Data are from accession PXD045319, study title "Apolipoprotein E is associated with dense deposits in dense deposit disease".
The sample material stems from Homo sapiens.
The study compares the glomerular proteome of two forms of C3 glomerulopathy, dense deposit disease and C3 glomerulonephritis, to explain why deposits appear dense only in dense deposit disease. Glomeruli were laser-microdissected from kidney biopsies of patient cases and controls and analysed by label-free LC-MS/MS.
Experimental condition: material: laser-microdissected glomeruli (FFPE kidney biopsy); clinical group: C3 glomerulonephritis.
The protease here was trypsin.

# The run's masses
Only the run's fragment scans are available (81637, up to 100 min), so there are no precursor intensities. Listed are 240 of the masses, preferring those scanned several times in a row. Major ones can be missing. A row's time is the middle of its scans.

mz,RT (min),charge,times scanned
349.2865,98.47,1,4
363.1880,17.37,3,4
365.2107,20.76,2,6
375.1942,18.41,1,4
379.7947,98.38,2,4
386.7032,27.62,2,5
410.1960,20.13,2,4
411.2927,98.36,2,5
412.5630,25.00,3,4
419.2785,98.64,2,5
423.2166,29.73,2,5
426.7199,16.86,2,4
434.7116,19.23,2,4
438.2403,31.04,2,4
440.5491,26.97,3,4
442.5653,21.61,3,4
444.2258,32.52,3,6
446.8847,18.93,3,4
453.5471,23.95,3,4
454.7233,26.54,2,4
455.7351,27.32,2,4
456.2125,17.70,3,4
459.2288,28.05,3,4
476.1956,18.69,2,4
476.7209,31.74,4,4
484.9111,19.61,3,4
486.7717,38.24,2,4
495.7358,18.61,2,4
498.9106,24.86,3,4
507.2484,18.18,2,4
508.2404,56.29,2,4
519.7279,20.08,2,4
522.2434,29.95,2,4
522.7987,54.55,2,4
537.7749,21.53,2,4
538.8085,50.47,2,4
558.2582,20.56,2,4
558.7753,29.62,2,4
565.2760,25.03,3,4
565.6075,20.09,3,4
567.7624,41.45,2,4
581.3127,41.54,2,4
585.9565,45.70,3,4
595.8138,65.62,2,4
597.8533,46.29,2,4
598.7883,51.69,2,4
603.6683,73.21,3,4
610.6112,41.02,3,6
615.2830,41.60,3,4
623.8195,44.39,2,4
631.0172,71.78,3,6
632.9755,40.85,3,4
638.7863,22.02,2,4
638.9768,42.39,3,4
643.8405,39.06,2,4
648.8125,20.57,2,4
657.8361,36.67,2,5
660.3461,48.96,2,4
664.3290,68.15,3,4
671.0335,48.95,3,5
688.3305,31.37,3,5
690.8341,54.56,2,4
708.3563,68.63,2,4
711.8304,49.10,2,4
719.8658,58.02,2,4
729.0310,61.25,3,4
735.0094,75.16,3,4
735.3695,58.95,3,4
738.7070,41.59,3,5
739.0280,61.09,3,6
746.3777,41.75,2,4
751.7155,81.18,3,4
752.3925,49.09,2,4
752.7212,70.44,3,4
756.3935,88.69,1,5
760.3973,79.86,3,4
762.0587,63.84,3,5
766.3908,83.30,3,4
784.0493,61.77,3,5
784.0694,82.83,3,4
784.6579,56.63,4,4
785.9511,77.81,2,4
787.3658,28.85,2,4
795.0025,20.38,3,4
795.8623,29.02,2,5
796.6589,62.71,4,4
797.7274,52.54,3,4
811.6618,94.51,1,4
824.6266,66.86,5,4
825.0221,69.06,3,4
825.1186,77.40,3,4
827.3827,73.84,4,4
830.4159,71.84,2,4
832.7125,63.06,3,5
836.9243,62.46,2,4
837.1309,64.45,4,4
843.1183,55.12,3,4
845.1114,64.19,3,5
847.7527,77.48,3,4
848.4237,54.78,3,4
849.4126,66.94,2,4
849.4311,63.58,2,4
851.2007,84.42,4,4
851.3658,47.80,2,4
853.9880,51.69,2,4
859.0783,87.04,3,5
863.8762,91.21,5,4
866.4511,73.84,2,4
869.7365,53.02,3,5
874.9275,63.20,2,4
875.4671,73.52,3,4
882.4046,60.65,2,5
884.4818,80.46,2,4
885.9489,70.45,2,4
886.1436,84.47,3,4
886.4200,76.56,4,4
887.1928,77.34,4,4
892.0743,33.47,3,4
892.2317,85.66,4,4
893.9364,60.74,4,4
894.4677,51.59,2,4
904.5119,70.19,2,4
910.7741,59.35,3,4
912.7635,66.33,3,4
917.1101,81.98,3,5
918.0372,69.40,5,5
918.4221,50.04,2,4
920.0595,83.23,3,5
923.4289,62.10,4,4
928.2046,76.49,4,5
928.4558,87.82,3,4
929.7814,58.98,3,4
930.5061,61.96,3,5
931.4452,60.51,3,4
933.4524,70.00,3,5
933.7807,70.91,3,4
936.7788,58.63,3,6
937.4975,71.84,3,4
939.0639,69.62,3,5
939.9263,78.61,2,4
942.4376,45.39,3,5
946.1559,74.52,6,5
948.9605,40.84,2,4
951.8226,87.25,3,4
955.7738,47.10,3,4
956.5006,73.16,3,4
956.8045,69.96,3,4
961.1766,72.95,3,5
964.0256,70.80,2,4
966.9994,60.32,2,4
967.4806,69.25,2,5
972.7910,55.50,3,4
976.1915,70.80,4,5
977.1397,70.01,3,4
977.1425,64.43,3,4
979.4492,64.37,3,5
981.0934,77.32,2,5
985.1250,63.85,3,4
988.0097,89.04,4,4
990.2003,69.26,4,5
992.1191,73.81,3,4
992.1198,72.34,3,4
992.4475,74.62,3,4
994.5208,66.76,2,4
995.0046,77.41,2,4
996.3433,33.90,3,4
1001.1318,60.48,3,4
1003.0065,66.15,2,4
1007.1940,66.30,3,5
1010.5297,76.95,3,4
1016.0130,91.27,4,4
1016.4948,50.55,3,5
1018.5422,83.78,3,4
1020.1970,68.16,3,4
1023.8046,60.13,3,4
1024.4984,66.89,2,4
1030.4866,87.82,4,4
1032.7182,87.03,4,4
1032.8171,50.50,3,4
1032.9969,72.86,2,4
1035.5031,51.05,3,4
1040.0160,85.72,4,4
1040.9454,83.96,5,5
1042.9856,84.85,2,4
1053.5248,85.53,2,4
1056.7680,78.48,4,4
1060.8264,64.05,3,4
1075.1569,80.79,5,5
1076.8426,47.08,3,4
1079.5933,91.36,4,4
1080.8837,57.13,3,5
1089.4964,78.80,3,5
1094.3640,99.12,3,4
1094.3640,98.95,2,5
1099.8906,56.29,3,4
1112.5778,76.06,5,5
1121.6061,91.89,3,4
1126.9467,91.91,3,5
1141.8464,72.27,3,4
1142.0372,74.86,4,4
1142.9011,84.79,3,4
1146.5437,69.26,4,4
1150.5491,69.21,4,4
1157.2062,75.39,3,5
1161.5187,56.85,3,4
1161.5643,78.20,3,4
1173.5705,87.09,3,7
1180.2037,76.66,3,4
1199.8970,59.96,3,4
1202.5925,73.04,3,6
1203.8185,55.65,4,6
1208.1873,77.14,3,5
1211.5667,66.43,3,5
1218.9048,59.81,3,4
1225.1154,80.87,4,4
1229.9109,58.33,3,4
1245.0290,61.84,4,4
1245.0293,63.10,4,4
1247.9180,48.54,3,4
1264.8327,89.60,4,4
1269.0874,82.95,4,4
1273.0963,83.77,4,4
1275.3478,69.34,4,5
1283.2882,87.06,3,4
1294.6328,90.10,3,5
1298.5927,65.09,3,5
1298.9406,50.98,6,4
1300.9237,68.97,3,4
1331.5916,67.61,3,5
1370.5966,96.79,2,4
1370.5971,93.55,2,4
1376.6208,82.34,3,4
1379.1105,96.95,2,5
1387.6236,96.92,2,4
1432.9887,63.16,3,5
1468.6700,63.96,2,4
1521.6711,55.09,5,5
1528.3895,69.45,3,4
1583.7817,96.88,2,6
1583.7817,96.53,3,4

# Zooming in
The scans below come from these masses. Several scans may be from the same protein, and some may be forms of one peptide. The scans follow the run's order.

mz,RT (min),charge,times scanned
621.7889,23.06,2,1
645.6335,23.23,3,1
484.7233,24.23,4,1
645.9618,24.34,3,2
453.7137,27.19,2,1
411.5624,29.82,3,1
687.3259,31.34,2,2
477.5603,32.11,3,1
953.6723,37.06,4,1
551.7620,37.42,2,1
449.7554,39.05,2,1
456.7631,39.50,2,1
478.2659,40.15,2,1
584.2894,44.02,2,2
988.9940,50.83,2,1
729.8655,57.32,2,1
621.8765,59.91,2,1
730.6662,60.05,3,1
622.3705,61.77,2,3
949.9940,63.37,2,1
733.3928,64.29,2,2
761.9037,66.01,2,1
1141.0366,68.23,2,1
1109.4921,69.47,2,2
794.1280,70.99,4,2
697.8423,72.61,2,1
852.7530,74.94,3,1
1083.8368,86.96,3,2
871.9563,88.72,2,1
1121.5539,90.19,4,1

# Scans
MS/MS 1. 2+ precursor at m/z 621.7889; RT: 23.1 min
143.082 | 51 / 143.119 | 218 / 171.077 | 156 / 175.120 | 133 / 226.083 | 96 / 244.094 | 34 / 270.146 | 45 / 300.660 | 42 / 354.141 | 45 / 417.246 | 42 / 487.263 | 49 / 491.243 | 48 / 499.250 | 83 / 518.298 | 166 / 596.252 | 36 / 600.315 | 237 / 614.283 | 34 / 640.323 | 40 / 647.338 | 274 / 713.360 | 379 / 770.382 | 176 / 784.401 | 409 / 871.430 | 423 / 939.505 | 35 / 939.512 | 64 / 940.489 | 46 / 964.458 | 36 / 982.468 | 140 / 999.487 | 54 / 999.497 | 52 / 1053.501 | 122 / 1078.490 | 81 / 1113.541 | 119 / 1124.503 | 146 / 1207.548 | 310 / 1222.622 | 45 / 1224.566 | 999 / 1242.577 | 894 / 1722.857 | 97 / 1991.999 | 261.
Interpretation: ENQSHETLER, secure
Source protein: Nestin (NES, P48681)
Peak assignments:
m/z 175.120: y1
m/z 226.083: b2-18
m/z 244.094: b2
m/z 354.141: b3-18
m/z 417.246: y3
m/z 491.243: y8-18^2+
m/z 518.298: y4
m/z 596.252: b5
m/z 647.338: y5
m/z 784.401: y6
m/z 871.430: y7
m/z 982.468: y8-17
m/z 999.487: y8
m/z 1113.541: y9
m/z 1242.577: parent

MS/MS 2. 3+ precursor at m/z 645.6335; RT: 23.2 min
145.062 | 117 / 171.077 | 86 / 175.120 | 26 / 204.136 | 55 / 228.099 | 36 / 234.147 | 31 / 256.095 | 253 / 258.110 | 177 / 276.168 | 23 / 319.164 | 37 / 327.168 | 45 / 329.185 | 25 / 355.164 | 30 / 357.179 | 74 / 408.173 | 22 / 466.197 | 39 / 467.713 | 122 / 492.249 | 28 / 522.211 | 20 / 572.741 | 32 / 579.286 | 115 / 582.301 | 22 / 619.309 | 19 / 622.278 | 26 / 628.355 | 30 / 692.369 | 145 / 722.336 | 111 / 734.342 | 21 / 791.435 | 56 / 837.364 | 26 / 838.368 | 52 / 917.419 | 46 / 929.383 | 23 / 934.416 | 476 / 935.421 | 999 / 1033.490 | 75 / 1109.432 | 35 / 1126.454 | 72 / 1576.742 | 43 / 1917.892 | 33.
Interpretation: KC(cam)HTC(cam)QNGGTVILM(ox)DGK, secure
Source protein: Complement component C9 (C9, P02748)
Peak assignments:
m/z 204.136: y2
m/z 319.164: y3
m/z 408.173: b6^2+
m/z 466.197: y4
m/z 522.211: b9^2+
m/z 572.741: b10^2+
m/z 579.286: y5
m/z 622.278: b11^2+
m/z 692.369: y6
m/z 791.435: y7
m/z 929.383: b7
m/z 1126.454: b10-18

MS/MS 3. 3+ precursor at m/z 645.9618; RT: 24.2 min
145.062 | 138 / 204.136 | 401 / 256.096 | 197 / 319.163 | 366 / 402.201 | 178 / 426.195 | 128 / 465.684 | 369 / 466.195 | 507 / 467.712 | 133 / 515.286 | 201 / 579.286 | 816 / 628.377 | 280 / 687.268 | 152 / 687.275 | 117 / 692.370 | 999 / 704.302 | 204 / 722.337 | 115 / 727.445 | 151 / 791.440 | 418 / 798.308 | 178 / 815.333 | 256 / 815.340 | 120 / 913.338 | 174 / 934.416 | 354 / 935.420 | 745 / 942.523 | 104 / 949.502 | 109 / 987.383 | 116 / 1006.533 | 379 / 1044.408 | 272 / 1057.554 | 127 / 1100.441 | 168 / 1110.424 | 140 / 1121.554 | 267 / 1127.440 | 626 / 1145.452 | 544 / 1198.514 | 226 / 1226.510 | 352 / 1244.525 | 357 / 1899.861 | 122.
Relative to scan 2, the neutral mass is about 0.98 Da heavier. Shared peaks include that scan's y2, y3, y4, y5, y6 and y7.
Interpretation: KC(cam)HTC(cam)QN(deam)GGTVILM(ox)DGK, secure
Source protein: Complement component C9 (C9, P02748)
Peak assignments:
m/z 204.136: y2
m/z 319.163: y3
m/z 402.201: y4-64
m/z 426.195: b3
m/z 465.684: b7^2+
m/z 466.195: y4
m/z 515.286: y5-64
m/z 579.286: y5
m/z 687.268: b5
m/z 692.370: y6
m/z 791.440: y7
m/z 798.308: b6-17
m/z 815.333: b6
m/z 913.338: b7-17
m/z 949.502: y9
m/z 987.383: b8
m/z 1006.533: y10
m/z 1044.408: b9
m/z 1057.554: y11-64
m/z 1121.554: y11
m/z 1127.440: b10-18
m/z 1145.452: b10
m/z 1226.510: b11-18
m/z 1244.525: b11

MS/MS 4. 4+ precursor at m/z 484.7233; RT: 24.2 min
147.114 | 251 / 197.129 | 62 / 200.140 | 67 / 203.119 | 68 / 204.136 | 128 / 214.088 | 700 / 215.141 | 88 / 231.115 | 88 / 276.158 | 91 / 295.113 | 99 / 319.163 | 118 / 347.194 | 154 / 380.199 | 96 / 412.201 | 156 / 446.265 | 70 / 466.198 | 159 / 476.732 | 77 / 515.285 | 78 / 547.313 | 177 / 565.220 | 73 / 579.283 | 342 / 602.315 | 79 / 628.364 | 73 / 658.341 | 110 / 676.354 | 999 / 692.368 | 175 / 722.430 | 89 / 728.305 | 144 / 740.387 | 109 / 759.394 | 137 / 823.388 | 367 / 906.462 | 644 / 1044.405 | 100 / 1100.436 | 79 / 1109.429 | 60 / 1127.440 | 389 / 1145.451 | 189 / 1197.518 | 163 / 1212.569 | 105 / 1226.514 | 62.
The same neutral mass as scan 3, in a different charge state and at about the same time. Recurring here: that scan's b9, b10, y2, y3, y4, y5 and y6.
Interpretation: KC(cam)HTC(cam)QN(deam)GGTVILM(ox)DGK, favoured; or KC(cam)HTC(cam)Q(deam)NGGTVILM(ox)DGK, outside chance
Source protein: Complement component C9 (C9, P02748)
Peak assignments, taking the likeliest candidate:
m/z 147.114: y1
m/z 204.136: y2
m/z 319.163: y3
m/z 466.198: y4
m/z 515.285: y5-64
m/z 579.283: y5
m/z 692.368: y6
m/z 1044.405: b9
m/z 1127.440: b10-18
m/z 1145.451: b10
m/z 1226.514: b11-18

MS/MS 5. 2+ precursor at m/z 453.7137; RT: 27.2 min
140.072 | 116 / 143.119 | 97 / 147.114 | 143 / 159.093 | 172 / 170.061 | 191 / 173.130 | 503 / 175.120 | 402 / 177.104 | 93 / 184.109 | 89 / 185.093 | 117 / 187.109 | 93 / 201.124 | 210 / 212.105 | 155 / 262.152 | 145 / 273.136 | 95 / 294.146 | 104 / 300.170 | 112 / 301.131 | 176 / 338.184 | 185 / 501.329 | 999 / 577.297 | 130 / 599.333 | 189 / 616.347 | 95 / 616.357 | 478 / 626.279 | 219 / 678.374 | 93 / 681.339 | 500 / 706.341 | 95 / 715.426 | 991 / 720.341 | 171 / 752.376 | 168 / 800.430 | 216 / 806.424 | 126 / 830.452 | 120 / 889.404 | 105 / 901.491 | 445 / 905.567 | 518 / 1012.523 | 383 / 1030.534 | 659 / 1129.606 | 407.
Interpretation: WEDTVEK, probable
Source protein: Nestin (NES, P48681)
Peak assignments:
m/z 147.114: y1
m/z 159.093: W immonium
m/z 720.341: y6

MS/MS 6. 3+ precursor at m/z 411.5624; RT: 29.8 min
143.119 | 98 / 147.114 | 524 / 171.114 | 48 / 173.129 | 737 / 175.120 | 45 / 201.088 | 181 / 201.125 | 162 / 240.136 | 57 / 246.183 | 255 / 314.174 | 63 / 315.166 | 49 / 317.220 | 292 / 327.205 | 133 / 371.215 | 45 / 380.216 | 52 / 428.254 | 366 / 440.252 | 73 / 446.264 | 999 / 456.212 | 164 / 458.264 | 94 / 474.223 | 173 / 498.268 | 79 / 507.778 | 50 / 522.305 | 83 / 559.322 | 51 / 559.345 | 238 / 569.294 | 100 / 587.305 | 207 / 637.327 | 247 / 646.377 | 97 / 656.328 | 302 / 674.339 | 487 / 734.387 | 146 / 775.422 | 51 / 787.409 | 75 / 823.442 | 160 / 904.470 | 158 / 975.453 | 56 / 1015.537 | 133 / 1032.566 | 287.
Interpretation: no reliable match

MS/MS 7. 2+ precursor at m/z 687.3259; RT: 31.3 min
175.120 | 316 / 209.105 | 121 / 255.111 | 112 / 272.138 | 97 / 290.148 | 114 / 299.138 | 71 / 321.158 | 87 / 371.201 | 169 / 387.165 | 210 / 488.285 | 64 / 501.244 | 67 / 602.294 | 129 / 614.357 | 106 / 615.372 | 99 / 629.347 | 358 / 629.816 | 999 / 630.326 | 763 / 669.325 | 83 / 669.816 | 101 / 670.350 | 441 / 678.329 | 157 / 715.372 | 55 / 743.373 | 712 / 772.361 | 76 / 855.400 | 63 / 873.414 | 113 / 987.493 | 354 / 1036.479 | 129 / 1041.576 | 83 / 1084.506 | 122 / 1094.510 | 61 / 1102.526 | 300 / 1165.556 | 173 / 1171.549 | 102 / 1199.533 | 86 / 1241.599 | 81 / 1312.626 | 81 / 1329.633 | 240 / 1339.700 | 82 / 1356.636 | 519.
Interpretation: DRDGNTLTYYR, secure
Source protein: Complement component C9 (C9, P02748)
Peak assignments:
m/z 175.120: y1
m/z 255.111: b2-17
m/z 272.138: b2
m/z 321.158: y2-17
m/z 387.165: b3
m/z 501.244: y3
m/z 602.294: y4
m/z 629.816: y10^2+
m/z 678.329: parent-18^2+
m/z 715.372: y5
m/z 772.361: b7
m/z 855.400: b8-18
m/z 873.414: b8
m/z 987.493: y8
m/z 1036.479: b9
m/z 1084.506: y9-18
m/z 1102.526: y9
m/z 1171.549: a10
m/z 1199.533: b10
m/z 1241.599: y10-17

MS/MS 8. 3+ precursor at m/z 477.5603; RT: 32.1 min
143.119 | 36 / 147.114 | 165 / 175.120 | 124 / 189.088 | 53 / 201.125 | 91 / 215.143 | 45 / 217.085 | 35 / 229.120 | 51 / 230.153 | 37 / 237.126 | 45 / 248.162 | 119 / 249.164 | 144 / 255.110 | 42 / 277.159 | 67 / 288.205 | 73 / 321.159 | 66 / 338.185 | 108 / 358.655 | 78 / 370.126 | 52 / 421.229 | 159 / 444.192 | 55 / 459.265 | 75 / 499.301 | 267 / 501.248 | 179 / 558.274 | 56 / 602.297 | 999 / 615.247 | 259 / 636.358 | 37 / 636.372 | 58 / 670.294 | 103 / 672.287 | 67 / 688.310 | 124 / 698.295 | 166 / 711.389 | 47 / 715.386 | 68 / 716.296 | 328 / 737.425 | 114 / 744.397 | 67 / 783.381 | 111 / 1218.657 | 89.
Compared with scan 7, the neutral mass is about 57.02 Da heavier. Shared peaks include scan 7's y1, y3, y4 and y5. Moved by the same mass: scan 7's b3 to 444.192.
Interpretation: (cam)-DRDGNTLTYYR, uncertain; or DRD(cam)GNTLTYYR, outside chance
Source protein: Complement component C9 (C9, P02748), if the peptide is right
Peak assignments, taking the likeliest candidate:
m/z 175.120: y1
m/z 321.159: y2-17
m/z 338.185: y2
m/z 358.655: b6^2+
m/z 444.192: b3
m/z 501.248: y3
m/z 602.297: y4
m/z 615.247: b5
m/z 688.310: a6
m/z 698.295: b6-18
m/z 715.386: y5
m/z 716.296: b6

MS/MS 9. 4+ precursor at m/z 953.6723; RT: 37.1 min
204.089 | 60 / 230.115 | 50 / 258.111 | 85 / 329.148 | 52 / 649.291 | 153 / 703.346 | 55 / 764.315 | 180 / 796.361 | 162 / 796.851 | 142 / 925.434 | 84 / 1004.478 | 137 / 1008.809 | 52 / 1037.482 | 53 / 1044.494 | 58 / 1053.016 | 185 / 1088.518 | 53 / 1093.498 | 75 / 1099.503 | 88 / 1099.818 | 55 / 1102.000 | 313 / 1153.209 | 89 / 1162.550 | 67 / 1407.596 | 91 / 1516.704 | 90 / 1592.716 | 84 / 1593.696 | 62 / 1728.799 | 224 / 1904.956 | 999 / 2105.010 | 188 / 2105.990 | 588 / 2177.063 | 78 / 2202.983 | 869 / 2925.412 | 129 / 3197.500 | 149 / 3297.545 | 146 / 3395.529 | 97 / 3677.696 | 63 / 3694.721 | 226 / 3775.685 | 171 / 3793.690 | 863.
Interpretation: QEASTGQSPEDHASLAPPLS(ph)PDHSSLEAKDGESGGSR, probable
Source protein: Nestin (NES, P48681)
Peak assignments:
m/z 230.115: a2
m/z 258.111: b2
m/z 329.148: b3
m/z 649.291: y7
m/z 764.315: y8
m/z 796.361: y23^3+
m/z 796.851: b16-17^2+
m/z 1004.478: y20-98^2+
m/z 1037.482: y30^3+
m/z 1053.016: y21-98^2+
m/z 1088.518: y22-98^2+
m/z 1093.498: y21-17^2+
m/z 1099.503: b22-98^2+
m/z 1102.000: y21^2+
m/z 1407.596: b14-18
m/z 1516.704: y15
m/z 1592.716: b16-17
m/z 1728.799: y17
m/z 2105.010: y21-98
m/z 2202.983: y21
m/z 2925.412: y29-98
m/z 3197.500: y32-98
m/z 3395.529: b34-98

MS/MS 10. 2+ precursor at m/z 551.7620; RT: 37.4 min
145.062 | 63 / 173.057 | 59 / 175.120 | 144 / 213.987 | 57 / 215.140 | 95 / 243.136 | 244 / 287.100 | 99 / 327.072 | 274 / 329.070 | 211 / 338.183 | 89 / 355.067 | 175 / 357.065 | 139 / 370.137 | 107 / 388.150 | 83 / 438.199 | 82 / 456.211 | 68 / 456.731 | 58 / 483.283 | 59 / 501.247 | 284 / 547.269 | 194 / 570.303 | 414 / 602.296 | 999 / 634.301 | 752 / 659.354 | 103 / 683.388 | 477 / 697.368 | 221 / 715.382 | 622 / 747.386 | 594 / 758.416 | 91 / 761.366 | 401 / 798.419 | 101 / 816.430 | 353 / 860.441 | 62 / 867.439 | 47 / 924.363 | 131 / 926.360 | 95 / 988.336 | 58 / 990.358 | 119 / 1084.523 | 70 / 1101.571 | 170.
Compared with scan 7, the neutral mass is about 271.13 Da lighter. Shared peaks include that scan's y1, y3, y4 and y5.
Interpretation: DGNTLTYYR, secure
Source protein: Complement component C9 (C9, P02748)
Peak assignments:
m/z 145.062: a2
m/z 173.057: b2
m/z 175.120: y1
m/z 287.100: b3
m/z 338.183: y2
m/z 370.137: b4-18
m/z 388.150: b4
m/z 456.731: y7-18^2+
m/z 501.247: y3
m/z 602.296: y4
m/z 697.368: y5-18
m/z 715.382: y5
m/z 798.419: y6-18
m/z 816.430: y6

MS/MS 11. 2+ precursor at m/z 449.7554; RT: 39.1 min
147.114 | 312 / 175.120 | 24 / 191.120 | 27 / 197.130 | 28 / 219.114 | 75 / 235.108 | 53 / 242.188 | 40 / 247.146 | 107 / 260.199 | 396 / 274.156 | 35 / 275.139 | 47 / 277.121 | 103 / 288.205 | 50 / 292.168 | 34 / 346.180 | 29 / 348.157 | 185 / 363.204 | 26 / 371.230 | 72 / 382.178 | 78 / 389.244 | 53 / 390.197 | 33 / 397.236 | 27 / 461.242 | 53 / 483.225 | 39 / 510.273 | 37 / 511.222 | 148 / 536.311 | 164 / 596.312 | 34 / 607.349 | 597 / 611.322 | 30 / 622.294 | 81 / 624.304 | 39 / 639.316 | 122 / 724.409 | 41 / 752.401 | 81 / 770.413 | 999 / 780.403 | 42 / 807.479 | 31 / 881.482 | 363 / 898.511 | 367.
Interpretation: KYAFELK, secure
Source protein: Complement component C9 (C9, P02748) (or a close relative)
Peak assignments:
m/z 147.114: y1
m/z 191.120: int(AF-28)
m/z 219.114: int(AF)
m/z 235.108: int(YA)
m/z 242.188: y2-18
m/z 260.199: y2
m/z 274.156: b2-18
m/z 275.139: b2-17
m/z 277.121: int(FE)
m/z 292.168: b2
m/z 346.180: b3-17
m/z 348.157: int(AFE)
m/z 363.204: b3
m/z 371.230: y3-18
m/z 382.178: int(YAF)
m/z 389.244: y3
m/z 461.242: int(AFEL)
m/z 510.273: b4
m/z 511.222: int(YAFE)
m/z 536.311: y4
m/z 607.349: y5
m/z 611.322: a5
m/z 622.294: b5-17
m/z 639.316: b5
m/z 724.409: a6
m/z 752.401: b6
m/z 770.413: y6
m/z 898.511: parent

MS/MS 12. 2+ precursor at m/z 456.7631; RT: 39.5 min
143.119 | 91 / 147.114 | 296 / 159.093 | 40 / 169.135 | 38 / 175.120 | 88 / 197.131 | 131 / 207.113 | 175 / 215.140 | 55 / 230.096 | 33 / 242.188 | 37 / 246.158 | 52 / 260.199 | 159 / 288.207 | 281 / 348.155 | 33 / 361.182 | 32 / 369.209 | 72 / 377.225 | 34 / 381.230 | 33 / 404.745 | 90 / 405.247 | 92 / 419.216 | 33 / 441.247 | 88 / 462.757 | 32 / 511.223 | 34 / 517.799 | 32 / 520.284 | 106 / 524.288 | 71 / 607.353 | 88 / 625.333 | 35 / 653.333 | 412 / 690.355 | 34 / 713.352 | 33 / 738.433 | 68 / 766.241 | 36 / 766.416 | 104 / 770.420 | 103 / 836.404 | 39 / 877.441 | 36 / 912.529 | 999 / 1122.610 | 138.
Relative to scan 11, this peptide measures about 14.02 Da heavier. Shared peaks include that scan's y1, y2, y5 and y6. Moved by the same mass: that scan's b3 to 377.225, b4 to 524.288, b5 to 653.333, b6 to 766.416.
Interpretation: K(me)YAFELK, probable
Source protein: Complement component C9 (C9, P02748) (or a close relative)
Peak assignments:
m/z 147.114: y1
m/z 242.188: y2-18
m/z 260.199: y2
m/z 348.155: int(AFE)
m/z 377.225: b3
m/z 511.223: int(YAFE)
m/z 524.288: b4
m/z 607.353: y5
m/z 653.333: b5
m/z 766.416: b6
m/z 770.420: y6
m/z 912.529: parent

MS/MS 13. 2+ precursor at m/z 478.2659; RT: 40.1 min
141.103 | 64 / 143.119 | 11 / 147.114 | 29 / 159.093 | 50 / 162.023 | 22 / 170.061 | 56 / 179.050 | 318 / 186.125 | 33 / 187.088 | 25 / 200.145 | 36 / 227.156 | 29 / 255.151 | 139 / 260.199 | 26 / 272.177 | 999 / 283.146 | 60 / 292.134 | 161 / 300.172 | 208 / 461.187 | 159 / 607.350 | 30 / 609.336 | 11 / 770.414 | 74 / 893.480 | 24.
Interpretation: (cam)-KYAFELK, outside chance; or K(cam)YAFELK, outside chance
Source protein: Complement component C9 (C9, P02748) (or a close relative), if the peptide is right
Peak assignments, taking the likeliest candidate:
m/z 147.114: y1
m/z 186.125: b1
m/z 260.199: y2
m/z 607.350: y5
m/z 770.414: y6

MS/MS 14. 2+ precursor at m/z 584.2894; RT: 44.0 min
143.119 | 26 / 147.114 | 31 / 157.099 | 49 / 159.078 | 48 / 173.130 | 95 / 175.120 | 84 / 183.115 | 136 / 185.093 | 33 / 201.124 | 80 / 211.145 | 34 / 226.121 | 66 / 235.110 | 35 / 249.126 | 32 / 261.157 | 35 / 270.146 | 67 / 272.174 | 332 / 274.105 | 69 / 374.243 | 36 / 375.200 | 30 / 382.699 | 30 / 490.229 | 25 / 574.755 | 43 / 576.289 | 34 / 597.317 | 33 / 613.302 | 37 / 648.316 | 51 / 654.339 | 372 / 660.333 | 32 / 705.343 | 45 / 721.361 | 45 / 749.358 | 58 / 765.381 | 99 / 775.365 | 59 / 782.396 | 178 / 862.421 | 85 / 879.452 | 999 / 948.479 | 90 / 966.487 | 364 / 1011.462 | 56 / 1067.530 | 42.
Interpretation: unidentified

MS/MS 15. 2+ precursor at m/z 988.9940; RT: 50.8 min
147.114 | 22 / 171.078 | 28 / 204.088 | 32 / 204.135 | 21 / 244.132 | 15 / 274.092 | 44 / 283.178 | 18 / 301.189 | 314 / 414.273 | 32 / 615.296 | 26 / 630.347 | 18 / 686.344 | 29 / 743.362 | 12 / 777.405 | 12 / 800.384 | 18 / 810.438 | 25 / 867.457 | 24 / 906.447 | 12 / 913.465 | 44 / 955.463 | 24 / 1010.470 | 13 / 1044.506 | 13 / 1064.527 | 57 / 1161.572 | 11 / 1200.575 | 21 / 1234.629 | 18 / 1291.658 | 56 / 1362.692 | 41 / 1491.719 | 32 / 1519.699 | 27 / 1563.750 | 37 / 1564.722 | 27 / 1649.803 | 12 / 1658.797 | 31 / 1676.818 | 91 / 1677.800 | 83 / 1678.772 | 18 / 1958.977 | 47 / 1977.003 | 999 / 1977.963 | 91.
Interpretation: KDLEEAGGLGTEFSELPGK, secure
Source protein: Nestin (NES, P48681)
Peak assignments:
m/z 147.114: y1
m/z 204.135: y2
m/z 244.132: b2
m/z 283.178: y3-18
m/z 301.189: y3
m/z 414.273: y4
m/z 615.296: b5
m/z 630.347: y6
m/z 686.344: b6
m/z 743.362: b7
m/z 777.405: y7
m/z 800.384: b8
m/z 906.447: y8
m/z 913.465: b9
m/z 1064.527: y10
m/z 1200.575: b12
m/z 1234.629: y12
m/z 1291.658: y13
m/z 1362.692: y14
m/z 1491.719: y15
m/z 1658.797: b16-18
m/z 1676.818: b16

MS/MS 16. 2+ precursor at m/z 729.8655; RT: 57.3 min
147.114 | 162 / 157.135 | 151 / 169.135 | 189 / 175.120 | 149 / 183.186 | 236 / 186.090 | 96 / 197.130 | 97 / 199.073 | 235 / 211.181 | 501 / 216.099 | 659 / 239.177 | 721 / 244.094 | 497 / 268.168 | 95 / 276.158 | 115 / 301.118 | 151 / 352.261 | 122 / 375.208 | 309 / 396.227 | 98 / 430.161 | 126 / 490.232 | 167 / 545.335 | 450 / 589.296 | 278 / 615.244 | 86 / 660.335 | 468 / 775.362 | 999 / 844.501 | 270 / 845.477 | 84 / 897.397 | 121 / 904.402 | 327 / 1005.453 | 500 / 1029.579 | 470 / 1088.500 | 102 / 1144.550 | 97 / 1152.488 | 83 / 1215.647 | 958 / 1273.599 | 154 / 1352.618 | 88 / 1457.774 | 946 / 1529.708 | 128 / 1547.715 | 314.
Interpretation: (cam)-GEGEGQIWGLVEK, favoured; or GE(cam)GEGQIWGLVEK, outside chance
Source protein: Nestin (NES, P48681), if the peptide is right
Peak assignments, taking the likeliest candidate:
m/z 147.114: y1
m/z 216.099: a2
m/z 244.094: b2
m/z 276.158: y2
m/z 301.118: b3
m/z 430.161: b4
m/z 545.335: y5
m/z 615.244: b6
m/z 844.501: y7
m/z 1029.579: y9
m/z 1215.647: y11

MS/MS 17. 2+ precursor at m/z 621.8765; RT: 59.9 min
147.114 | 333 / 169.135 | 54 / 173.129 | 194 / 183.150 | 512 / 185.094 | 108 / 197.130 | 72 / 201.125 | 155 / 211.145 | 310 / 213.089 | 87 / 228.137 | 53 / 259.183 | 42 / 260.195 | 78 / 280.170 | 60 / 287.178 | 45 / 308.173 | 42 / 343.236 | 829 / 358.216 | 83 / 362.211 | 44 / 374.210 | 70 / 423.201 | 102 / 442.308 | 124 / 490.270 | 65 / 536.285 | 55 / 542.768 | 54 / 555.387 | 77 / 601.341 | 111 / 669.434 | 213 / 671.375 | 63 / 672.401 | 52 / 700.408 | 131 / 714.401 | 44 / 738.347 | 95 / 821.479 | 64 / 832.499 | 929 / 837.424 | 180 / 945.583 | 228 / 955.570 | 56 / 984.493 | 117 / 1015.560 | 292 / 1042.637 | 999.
Interpretation: LSPIYNLVPVK, secure
Source protein: Complement component C9 (C9, P02748)
Peak assignments:
m/z 147.114: y1
m/z 169.135: int(VP-28)
m/z 173.129: a2
m/z 183.150: int(PI-28)
m/z 185.094: int(SP)
m/z 197.130: int(VP)
m/z 201.125: b2
m/z 211.145: int(PI)
m/z 228.137: int(NL)
m/z 280.170: b3-18
m/z 343.236: y3
m/z 374.210: int(PIY)
m/z 442.308: y4
m/z 490.270: int(YNLV)
m/z 555.387: y5
m/z 601.341: int(PIYNL)
m/z 669.434: y6
m/z 700.408: int(PIYNLV)
m/z 832.499: y7
m/z 945.583: y8
m/z 1042.637: y9

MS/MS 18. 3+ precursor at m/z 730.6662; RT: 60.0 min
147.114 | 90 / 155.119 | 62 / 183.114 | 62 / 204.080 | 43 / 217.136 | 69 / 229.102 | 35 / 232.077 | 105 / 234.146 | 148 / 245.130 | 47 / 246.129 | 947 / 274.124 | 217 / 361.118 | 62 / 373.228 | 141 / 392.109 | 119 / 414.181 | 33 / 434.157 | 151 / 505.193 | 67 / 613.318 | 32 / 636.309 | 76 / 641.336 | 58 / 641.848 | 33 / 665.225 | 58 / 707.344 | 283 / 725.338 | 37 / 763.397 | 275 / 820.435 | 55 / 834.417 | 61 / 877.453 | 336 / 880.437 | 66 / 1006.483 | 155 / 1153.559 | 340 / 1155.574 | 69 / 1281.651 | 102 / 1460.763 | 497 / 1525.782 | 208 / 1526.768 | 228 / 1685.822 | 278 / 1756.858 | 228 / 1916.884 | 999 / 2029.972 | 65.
Interpretation: C(cam)LC(cam)AC(cam)PFKFEGIAC(cam)EISK, secure
Source protein: Complement component C9 (C9, P02748)
Peak assignments:
m/z 147.114: y1
m/z 204.080: int(C(cam)A-28)
m/z 217.136: int(PF-28)
m/z 232.077: int(C(cam)A)
m/z 234.146: y2
m/z 245.130: int(PF)
m/z 246.129: a2
m/z 274.124: b2
m/z 361.118: int(AC(cam)E)
m/z 373.228: int(PFK)
m/z 392.109: int(C(cam)AC(cam))
m/z 434.157: b3
m/z 505.193: b4
m/z 636.309: y5
m/z 641.336: y11^2+
m/z 665.225: b5
m/z 707.344: y6
m/z 763.397: y13^2+
m/z 820.435: y7
m/z 834.417: y14-18^2+
m/z 877.453: y8
m/z 1006.483: y9
m/z 1153.559: y10
m/z 1281.651: y11
m/z 1525.782: y13
m/z 1685.822: y14
m/z 1756.858: y15
m/z 1916.884: y16
m/z 2029.972: y17

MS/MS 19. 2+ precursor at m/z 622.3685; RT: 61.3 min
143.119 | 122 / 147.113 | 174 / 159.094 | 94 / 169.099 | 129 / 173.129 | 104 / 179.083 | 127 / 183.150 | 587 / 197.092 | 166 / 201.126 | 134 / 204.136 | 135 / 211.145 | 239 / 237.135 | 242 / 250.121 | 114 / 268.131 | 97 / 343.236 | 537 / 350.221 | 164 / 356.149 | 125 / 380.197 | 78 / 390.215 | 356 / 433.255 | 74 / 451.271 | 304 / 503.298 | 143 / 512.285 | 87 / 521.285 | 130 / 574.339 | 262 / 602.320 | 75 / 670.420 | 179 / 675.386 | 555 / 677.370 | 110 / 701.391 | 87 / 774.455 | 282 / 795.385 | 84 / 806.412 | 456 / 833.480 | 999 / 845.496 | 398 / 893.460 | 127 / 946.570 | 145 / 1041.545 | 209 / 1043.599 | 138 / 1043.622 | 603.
Relative to scan 17, the neutral mass is about 0.98 Da heavier. Shared peaks include that scan's b2, y1 and y3. Moved by the same mass: scan 17's y6 to 670.420, y7 to 833.480, y8 to 946.570, y9 to 1043.622.
Interpretation: LSPIYN(deam)LVPVK, probable
Source protein: Complement component C9 (C9, P02748)
Peak assignments:
m/z 147.113: y1
m/z 173.129: a2
m/z 201.126: b2
m/z 343.236: y3
m/z 602.320: int(PIYN(deam)L)
m/z 670.420: y6
m/z 701.391: int(PIYN(deam)LV)
m/z 833.480: y7
m/z 946.570: y8
m/z 1043.622: y9

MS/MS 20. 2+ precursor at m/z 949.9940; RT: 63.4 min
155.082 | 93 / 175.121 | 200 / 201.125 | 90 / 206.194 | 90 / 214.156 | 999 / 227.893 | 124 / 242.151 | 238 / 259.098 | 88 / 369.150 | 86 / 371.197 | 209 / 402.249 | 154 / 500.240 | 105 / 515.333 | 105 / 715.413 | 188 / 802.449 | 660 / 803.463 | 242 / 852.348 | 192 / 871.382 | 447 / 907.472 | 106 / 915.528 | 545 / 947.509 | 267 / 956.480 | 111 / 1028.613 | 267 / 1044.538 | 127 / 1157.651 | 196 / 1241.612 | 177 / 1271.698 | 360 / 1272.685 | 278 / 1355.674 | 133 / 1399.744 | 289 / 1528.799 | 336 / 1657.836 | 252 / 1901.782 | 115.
Interpretation: (cam)-ALEEQNELLSAELGGLR, favoured
Source protein: Nestin (NES, P48681), if the peptide is right
Peak assignments:
m/z 175.121: y1
m/z 201.125: int(LS)
m/z 214.156: a2
m/z 242.151: b2
m/z 371.197: b3
m/z 402.249: y4
m/z 500.240: b4
m/z 515.333: y5
m/z 715.413: y7
m/z 802.449: y8
m/z 871.382: b7
m/z 915.528: y9
m/z 1028.613: y10
m/z 1157.651: y11
m/z 1271.698: y12
m/z 1399.744: y13
m/z 1528.799: y14
m/z 1657.836: y15

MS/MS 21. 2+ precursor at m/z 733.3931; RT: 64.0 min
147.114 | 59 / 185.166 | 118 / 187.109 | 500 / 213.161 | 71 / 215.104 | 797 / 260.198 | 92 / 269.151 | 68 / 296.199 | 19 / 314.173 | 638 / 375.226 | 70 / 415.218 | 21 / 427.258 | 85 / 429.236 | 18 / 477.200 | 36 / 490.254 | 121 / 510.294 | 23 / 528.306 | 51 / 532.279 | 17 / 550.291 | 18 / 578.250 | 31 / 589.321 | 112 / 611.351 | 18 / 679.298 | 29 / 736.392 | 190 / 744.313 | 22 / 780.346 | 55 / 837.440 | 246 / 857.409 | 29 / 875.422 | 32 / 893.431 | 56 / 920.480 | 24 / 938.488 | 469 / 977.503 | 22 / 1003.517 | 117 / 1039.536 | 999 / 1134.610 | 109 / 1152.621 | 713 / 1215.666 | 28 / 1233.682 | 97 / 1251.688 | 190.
Interpretation: DVVLTTTFVDDIK, secure
Source protein: Complement component C9 (C9, P02748)
Peak assignments:
m/z 147.114: y1
m/z 185.166: int(VL-28)
m/z 187.109: a2
m/z 213.161: int(VL)
m/z 215.104: b2
m/z 260.198: y2
m/z 314.173: b3
m/z 375.226: y3
m/z 427.258: b4
m/z 477.200: int(FVDD)
m/z 490.254: y4
m/z 510.294: b5-18
m/z 528.306: b5
m/z 589.321: y5
m/z 736.392: y6
m/z 837.440: y7
m/z 920.480: y8-18
m/z 938.488: y8
m/z 1039.536: y9
m/z 1134.610: y10-18
m/z 1152.621: y10
m/z 1233.682: y11-18
m/z 1251.688: y11

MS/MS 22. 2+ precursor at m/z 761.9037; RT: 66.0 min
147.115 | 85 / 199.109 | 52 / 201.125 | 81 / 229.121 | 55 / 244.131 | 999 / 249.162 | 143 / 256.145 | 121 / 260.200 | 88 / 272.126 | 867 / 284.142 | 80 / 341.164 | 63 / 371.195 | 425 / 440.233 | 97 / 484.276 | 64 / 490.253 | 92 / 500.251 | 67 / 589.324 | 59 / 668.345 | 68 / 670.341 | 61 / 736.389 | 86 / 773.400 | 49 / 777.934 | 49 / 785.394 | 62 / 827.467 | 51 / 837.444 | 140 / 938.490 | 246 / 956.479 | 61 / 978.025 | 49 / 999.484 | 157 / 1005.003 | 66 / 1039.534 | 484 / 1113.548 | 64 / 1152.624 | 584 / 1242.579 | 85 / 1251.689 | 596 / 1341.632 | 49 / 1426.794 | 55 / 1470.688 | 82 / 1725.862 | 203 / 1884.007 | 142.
Against scan 21, this peptide measures about 57.02 Da heavier. Shared peaks include that scan's y4, y5, y6, y7, y8, y9, y10 and y11. Moved by the same mass: that scan's b2 to 272.126, b3 to 371.195, b4 to 484.276.
Interpretation: (cam)-DVVLTTTFVDDIK, favoured
Source protein: Complement component C9 (C9, P02748), if the peptide is right
Peak assignments:
m/z 147.115: y1
m/z 201.125: int(DI-28)
m/z 229.121: int(DI)
m/z 244.131: a2
m/z 260.200: y2
m/z 272.126: b2
m/z 371.195: b3
m/z 484.276: b4
m/z 490.253: y4
m/z 589.324: y5
m/z 736.389: y6
m/z 837.444: y7
m/z 938.490: y8
m/z 1039.534: y9
m/z 1152.624: y10
m/z 1251.689: y11

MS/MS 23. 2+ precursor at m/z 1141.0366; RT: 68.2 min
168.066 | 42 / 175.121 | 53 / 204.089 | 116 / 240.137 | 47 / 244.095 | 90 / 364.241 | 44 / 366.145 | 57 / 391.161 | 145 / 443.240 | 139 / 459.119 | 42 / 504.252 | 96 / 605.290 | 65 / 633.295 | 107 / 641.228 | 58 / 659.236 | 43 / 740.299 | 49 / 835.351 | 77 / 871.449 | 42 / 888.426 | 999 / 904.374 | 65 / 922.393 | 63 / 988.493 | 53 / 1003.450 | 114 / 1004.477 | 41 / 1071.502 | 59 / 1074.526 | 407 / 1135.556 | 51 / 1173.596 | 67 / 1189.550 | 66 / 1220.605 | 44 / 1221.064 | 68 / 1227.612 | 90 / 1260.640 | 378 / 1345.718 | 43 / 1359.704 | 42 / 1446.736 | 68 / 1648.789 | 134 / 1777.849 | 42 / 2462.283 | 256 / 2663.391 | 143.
Interpretation: (cam)-GEFLESDSVSVSVPWDDSLR, favoured
Source protein: Nestin (NES, P48681), if the peptide is right
Peak assignments:
m/z 175.121: y1
m/z 244.095: b2
m/z 391.161: b3
m/z 504.252: b4
m/z 605.290: y5
m/z 633.295: b5
m/z 835.351: b7
m/z 888.426: y7
m/z 904.374: b8-18
m/z 922.393: b8
m/z 1003.450: b9-18
m/z 1074.526: y9
m/z 1173.596: y10
m/z 1189.550: b11-18
m/z 1260.640: y11
m/z 1359.704: y12
m/z 1446.736: y13
m/z 1648.789: y15
m/z 1777.849: y16

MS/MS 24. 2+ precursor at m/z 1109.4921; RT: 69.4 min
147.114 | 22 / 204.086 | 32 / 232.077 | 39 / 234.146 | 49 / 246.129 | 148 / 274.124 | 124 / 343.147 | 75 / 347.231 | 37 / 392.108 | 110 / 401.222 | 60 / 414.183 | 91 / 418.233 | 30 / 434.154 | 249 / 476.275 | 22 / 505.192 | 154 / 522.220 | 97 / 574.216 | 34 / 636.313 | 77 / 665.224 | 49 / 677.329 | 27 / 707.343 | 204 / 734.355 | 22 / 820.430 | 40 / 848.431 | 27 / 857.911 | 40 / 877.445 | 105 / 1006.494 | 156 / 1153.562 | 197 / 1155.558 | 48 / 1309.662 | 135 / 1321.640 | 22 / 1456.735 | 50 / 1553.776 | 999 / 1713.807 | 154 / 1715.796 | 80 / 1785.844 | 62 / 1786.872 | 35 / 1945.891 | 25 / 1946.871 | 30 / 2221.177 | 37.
Relative to scan 18, the neutral mass is about 27.99 Da heavier. Shared peaks include scan 18's b5, y1, y2, y6, y7, y8, y9 and y10. Moved by the same mass: scan 18's y11 to 1309.662, y13 to 1553.776, y14 to 1713.807.
Interpretation: C(cam)LC(cam)AC(cam)PFK(fo)FEGIAC(cam)EISK, probable
Source protein: Complement component C9 (C9, P02748)
Peak assignments:
m/z 147.114: y1
m/z 232.077: int(C(cam)A)
m/z 234.146: y2
m/z 246.129: a2
m/z 274.124: b2
m/z 347.231: y3
m/z 392.108: int(C(cam)AC(cam))
m/z 401.222: int(PFK(fo))
m/z 434.154: b3
m/z 476.275: y4
m/z 505.192: b4
m/z 665.224: b5
m/z 677.329: int(PFK(fo)FE)
m/z 707.343: y6
m/z 734.355: int(PFK(fo)FEG)
m/z 820.430: y7
m/z 877.445: y8
m/z 1006.494: y9
m/z 1153.562: y10
m/z 1309.662: y11
m/z 1456.735: y12
m/z 1553.776: y13
m/z 1713.807: y14

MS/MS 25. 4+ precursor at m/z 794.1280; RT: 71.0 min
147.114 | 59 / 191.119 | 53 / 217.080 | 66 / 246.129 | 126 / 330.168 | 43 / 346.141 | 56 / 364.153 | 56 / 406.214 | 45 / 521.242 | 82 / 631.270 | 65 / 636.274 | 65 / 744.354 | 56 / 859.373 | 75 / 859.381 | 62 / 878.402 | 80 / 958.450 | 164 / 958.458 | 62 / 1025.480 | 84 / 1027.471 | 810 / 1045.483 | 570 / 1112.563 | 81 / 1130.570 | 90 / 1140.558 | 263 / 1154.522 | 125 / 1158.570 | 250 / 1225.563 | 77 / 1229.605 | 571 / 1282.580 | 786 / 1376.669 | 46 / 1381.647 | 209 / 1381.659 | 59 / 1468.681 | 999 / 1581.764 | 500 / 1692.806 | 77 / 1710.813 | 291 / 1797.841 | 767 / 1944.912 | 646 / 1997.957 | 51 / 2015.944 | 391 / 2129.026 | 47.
Interpretation: C(cam)LGYHLDVSLAFSEISVGAEFNKDDC(cam)VK, secure
Source protein: Complement component C9 (C9, P02748)
Peak assignments:
m/z 147.114: y1
m/z 246.129: a2
m/z 330.168: int(SEI)
m/z 346.141: int(FSE-18)
m/z 364.153: int(FSE)
m/z 406.214: y3
m/z 521.242: y4
m/z 631.270: b5
m/z 636.274: y5
m/z 744.354: b6
m/z 859.373: b7
m/z 878.402: y7
m/z 958.450: b8
m/z 1025.480: y8
m/z 1027.471: b9-18
m/z 1045.483: b9
m/z 1130.570: a10
m/z 1140.558: b10-18
m/z 1154.522: y9
m/z 1158.570: b10
m/z 1225.563: y10
m/z 1229.605: b11
m/z 1282.580: y11
m/z 1376.669: b12
m/z 1381.647: y12
m/z 1468.681: y13
m/z 1581.764: y14
m/z 1692.806: y15-18
m/z 1710.813: y15
m/z 1797.841: y16
m/z 1944.912: y17
m/z 1997.957: y18-18
m/z 2015.944: y18
m/z 2129.026: y19

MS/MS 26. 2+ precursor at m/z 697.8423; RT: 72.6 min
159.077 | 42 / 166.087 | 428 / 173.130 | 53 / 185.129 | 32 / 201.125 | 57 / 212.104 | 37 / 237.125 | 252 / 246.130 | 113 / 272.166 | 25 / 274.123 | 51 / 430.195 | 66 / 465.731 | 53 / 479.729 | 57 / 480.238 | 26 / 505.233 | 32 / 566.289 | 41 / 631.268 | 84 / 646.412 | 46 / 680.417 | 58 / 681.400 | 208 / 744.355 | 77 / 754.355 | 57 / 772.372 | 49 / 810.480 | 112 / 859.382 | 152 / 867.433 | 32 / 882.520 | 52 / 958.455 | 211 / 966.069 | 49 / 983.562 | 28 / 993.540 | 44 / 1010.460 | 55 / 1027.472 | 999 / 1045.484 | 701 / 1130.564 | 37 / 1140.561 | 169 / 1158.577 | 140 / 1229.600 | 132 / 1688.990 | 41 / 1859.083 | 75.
Against scan 25, the neutral mass is about 1778.81 Da lighter. Shared peaks include scan 25's b5, b6, b7, b8, b9, b10 and b11. Shifted by that mass: scan 25's y18 to 237.125 (y2 here).
Interpretation: C(cam)LGYHLDVSLAF, secure
Source protein: Complement component C9 (C9, P02748)
Peak assignments:
m/z 166.087: y1
m/z 173.130: int(SL-28)
m/z 185.129: int(LA)
m/z 201.125: int(SL)
m/z 237.125: y2
m/z 246.130: a2
m/z 274.123: b2
m/z 430.195: b7^2+
m/z 479.729: b8^2+
m/z 631.268: b5
m/z 744.355: b6
m/z 859.382: b7
m/z 958.455: b8
m/z 1027.472: b9-18
m/z 1045.484: b9
m/z 1140.561: b10-18
m/z 1158.577: b10
m/z 1229.600: b11

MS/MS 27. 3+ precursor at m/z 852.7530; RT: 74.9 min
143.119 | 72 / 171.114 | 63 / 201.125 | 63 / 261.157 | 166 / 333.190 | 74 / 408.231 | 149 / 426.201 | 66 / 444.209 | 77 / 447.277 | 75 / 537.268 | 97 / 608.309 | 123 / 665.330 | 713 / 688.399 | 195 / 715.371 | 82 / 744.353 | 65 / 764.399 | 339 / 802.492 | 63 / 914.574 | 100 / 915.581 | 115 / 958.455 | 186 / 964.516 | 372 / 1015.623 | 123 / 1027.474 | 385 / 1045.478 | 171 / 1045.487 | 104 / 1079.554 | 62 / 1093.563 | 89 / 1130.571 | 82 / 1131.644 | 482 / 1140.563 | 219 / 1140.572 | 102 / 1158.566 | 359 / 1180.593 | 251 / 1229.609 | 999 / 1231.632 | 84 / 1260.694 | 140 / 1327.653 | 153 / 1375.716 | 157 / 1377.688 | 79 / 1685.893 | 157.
Compared with scan 25, the neutral mass is about 617.25 Da lighter. Recurring here: that scan's b6, b8, b9, b10 and b11. Moved by the same mass: that scan's y7 to 261.157 (y2 here), y8 to 408.231 (y3 here), y9 to 537.268 (y4 here), y10 to 608.309 (y5 here), y11 to 665.330 (y6 here).
Interpretation: C(cam)LGYHLDVSLAFSEISVGAEFNK, secure
Source protein: Complement component C9 (C9, P02748)
Peak assignments:
m/z 201.125: int(SL)
m/z 261.157: y2
m/z 408.231: y3
m/z 537.268: y4
m/z 608.309: y5
m/z 665.330: y6
m/z 744.353: b6
m/z 764.399: y7
m/z 958.455: b8
m/z 964.516: y9
m/z 1027.474: b9-18
m/z 1045.478: b9
m/z 1093.563: y10
m/z 1130.571: a10
m/z 1140.563: b10-18
m/z 1158.566: b10
m/z 1180.593: y11
m/z 1229.609: b11
m/z 1327.653: y12
Likely interfering peptide: GLGTDEDTLIEILASR (2+, m/z 851.95): b2 171.114, y3 333.190, b5 444.209, y6 688.399, y8 914.574, y9 1015.623

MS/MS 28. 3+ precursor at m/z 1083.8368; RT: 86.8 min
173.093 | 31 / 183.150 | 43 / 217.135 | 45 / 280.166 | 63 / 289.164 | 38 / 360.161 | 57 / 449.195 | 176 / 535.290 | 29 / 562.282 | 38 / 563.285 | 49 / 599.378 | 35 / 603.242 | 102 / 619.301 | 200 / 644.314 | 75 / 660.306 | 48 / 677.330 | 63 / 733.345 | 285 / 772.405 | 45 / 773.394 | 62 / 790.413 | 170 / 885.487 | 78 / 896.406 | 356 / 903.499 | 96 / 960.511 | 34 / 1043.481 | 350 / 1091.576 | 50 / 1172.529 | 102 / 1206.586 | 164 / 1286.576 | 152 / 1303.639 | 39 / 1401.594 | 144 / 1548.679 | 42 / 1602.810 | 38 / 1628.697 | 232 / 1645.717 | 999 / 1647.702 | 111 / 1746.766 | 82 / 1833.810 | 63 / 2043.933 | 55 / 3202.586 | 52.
Interpretation: TAGYGINILGMDPLSTPFDNEFYNGLC(cam)NR, secure
Source protein: Complement component C9 (C9, P02748)
Peak assignments:
m/z 173.093: b2
m/z 289.164: y2
m/z 360.161: int(PFD)
m/z 449.195: y3
m/z 535.290: a6
m/z 562.282: y4
m/z 563.285: b6
m/z 603.242: int(PFDNE)
m/z 619.301: y5
m/z 660.306: b7-17
m/z 677.330: b7
m/z 733.345: y6
m/z 772.405: b8-18
m/z 773.394: b8-17
m/z 790.413: b8
m/z 885.487: b9-18
m/z 896.406: y7
m/z 903.499: b9
m/z 960.511: b10
m/z 1043.481: y8
m/z 1172.529: y9
m/z 1206.586: b12
m/z 1286.576: y10
m/z 1303.639: b13
m/z 1401.594: y11
m/z 1628.697: y13-17
m/z 1645.717: y13
m/z 1746.766: y14
m/z 1833.810: y15
m/z 2043.933: y17

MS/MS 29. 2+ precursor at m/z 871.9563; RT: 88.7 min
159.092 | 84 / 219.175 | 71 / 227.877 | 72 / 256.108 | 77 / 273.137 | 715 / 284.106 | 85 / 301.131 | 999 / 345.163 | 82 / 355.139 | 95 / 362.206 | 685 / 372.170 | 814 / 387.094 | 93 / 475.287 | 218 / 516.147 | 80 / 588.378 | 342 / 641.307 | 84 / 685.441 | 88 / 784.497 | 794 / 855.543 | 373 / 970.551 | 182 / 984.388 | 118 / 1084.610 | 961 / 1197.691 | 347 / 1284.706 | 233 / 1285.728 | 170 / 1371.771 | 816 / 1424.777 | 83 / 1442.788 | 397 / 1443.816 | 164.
Interpretation: NWASSINDAPVLISQK, secure
Source protein: Complement component C9 (C9, P02748)
Peak assignments:
m/z 159.092: W immonium
m/z 273.137: a2
m/z 284.106: b2-17
m/z 301.131: b2
m/z 355.139: b3-17
m/z 362.206: y3
m/z 372.170: b3
m/z 475.287: y4
m/z 588.378: y5
m/z 641.307: b6-18
m/z 784.497: y7
m/z 855.543: y8
m/z 970.551: y9
m/z 1084.610: y10
m/z 1197.691: y11
m/z 1284.706: y12
m/z 1371.771: y13
m/z 1424.777: y14-18
m/z 1442.788: y14

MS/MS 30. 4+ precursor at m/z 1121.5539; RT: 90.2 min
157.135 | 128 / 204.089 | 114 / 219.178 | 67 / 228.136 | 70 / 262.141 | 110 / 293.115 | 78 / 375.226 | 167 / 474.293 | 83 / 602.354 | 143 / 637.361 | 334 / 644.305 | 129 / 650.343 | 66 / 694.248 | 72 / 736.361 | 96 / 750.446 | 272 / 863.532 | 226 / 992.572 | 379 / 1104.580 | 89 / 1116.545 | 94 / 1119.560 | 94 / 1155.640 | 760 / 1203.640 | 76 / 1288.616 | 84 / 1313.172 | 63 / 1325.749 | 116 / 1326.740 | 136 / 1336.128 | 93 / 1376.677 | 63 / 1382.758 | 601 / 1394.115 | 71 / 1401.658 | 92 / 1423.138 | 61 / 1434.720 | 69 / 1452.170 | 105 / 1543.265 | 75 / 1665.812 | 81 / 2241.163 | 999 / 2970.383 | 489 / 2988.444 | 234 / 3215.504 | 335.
Interpretation: ALPTTYEKGEYFAFLETYGTHYSSSGSLGGLYELIYVLDK, probable
Source protein: Complement component C9 (C9, P02748)
Peak assignments:
m/z 157.135: a2
m/z 228.136: int(LGG)
m/z 262.141: y2
m/z 293.115: int(YE)
m/z 375.226: y3
m/z 474.293: y4
m/z 637.361: y5
m/z 736.361: b13^2+
m/z 750.446: y6
m/z 863.532: y7
m/z 992.572: y8
m/z 1155.640: y9
m/z 1325.749: y11
m/z 1376.677: y25^2+
m/z 1382.758: y12
m/z 2970.383: b27-18
m/z 3215.504: b30

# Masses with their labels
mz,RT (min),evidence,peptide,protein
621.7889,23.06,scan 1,ENQSHETLER,NES
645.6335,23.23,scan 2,KC(cam)HTC(cam)QNGGTVILM(ox)DGK,C9
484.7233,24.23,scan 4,KC(cam)HTC(cam)QN(deam)GGTVILM(ox)DGK (site uncertain),C9
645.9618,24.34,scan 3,KC(cam)HTC(cam)QN(deam)GGTVILM(ox)DGK,C9
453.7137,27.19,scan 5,WEDTVEK,NES
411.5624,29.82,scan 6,not assigned,-
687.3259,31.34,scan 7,DRDGNTLTYYR,C9
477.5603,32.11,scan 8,(cam)-DRDGNTLTYYR (uncertain),"C9, if the peptide is right"
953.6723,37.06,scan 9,QEASTGQSPEDHASLAPPLS(ph)PDHSSLEAKDGESGGSR,NES
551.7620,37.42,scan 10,DGNTLTYYR,C9
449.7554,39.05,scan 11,KYAFELK,C9 (or a close relative)
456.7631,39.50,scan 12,K(me)YAFELK,C9 (or a close relative)
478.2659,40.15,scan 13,(cam)-KYAFELK (only a guess),"C9 (or a close relative), if the peptide is right"
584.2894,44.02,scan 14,not assigned,-
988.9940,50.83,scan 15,KDLEEAGGLGTEFSELPGK,NES
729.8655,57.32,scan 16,(cam)-GEGEGQIWGLVEK (uncertain),"NES, if the peptide is right"
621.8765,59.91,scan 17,LSPIYNLVPVK,C9
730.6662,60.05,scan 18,C(cam)LC(cam)AC(cam)PFKFEGIAC(cam)EISK,C9
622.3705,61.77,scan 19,LSPIYN(deam)LVPVK,C9
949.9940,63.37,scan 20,(cam)-ALEEQNELLSAELGGLR (uncertain),"NES, if the peptide is right"
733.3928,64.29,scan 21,DVVLTTTFVDDIK,C9
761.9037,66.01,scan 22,(cam)-DVVLTTTFVDDIK (uncertain),"C9, if the peptide is right"
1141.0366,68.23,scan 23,(cam)-GEFLESDSVSVSVPWDDSLR (uncertain),"NES, if the peptide is right"
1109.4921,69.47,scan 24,C(cam)LC(cam)AC(cam)PFK(fo)FEGIAC(cam)EISK,C9
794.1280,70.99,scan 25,C(cam)LGYHLDVSLAFSEISVGAEFNKDDC(cam)VK,C9
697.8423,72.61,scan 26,C(cam)LGYHLDVSLAF,C9
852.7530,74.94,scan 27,C(cam)LGYHLDVSLAFSEISVGAEFNK,C9
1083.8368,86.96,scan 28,TAGYGINILGMDPLSTPFDNEFYNGLC(cam)NR,C9
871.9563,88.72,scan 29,NWASSINDAPVLISQK,C9
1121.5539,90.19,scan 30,ALPTTYEKGEYFAFLETYGTHYSSSGSLGGLYELIYVLDK,C9

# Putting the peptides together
- Scans 1, 5, 9 and 15: 4 peptides of Nestin (NES, P48681). These scans cover residues 452-488, 561-570, 951-957 and 1142-1160 of its 1621 residues. Scans 16, 20 and 23 may belong here too.
- Scans 2, 3, 4, 7, 10, 11, 12, 17, 18, 19, 21, 24, 25, 26, 27, 28, 29 and 30: 13 peptides of Complement component C9 (C9, P02748). These scans cover residues 155-194, 312-364, 380-407, 435-441, 457-483 and 509-543 of its 559 residues. 1 of the peptides could also come from a close relative. Scans 8, 13 and 22 may belong here too.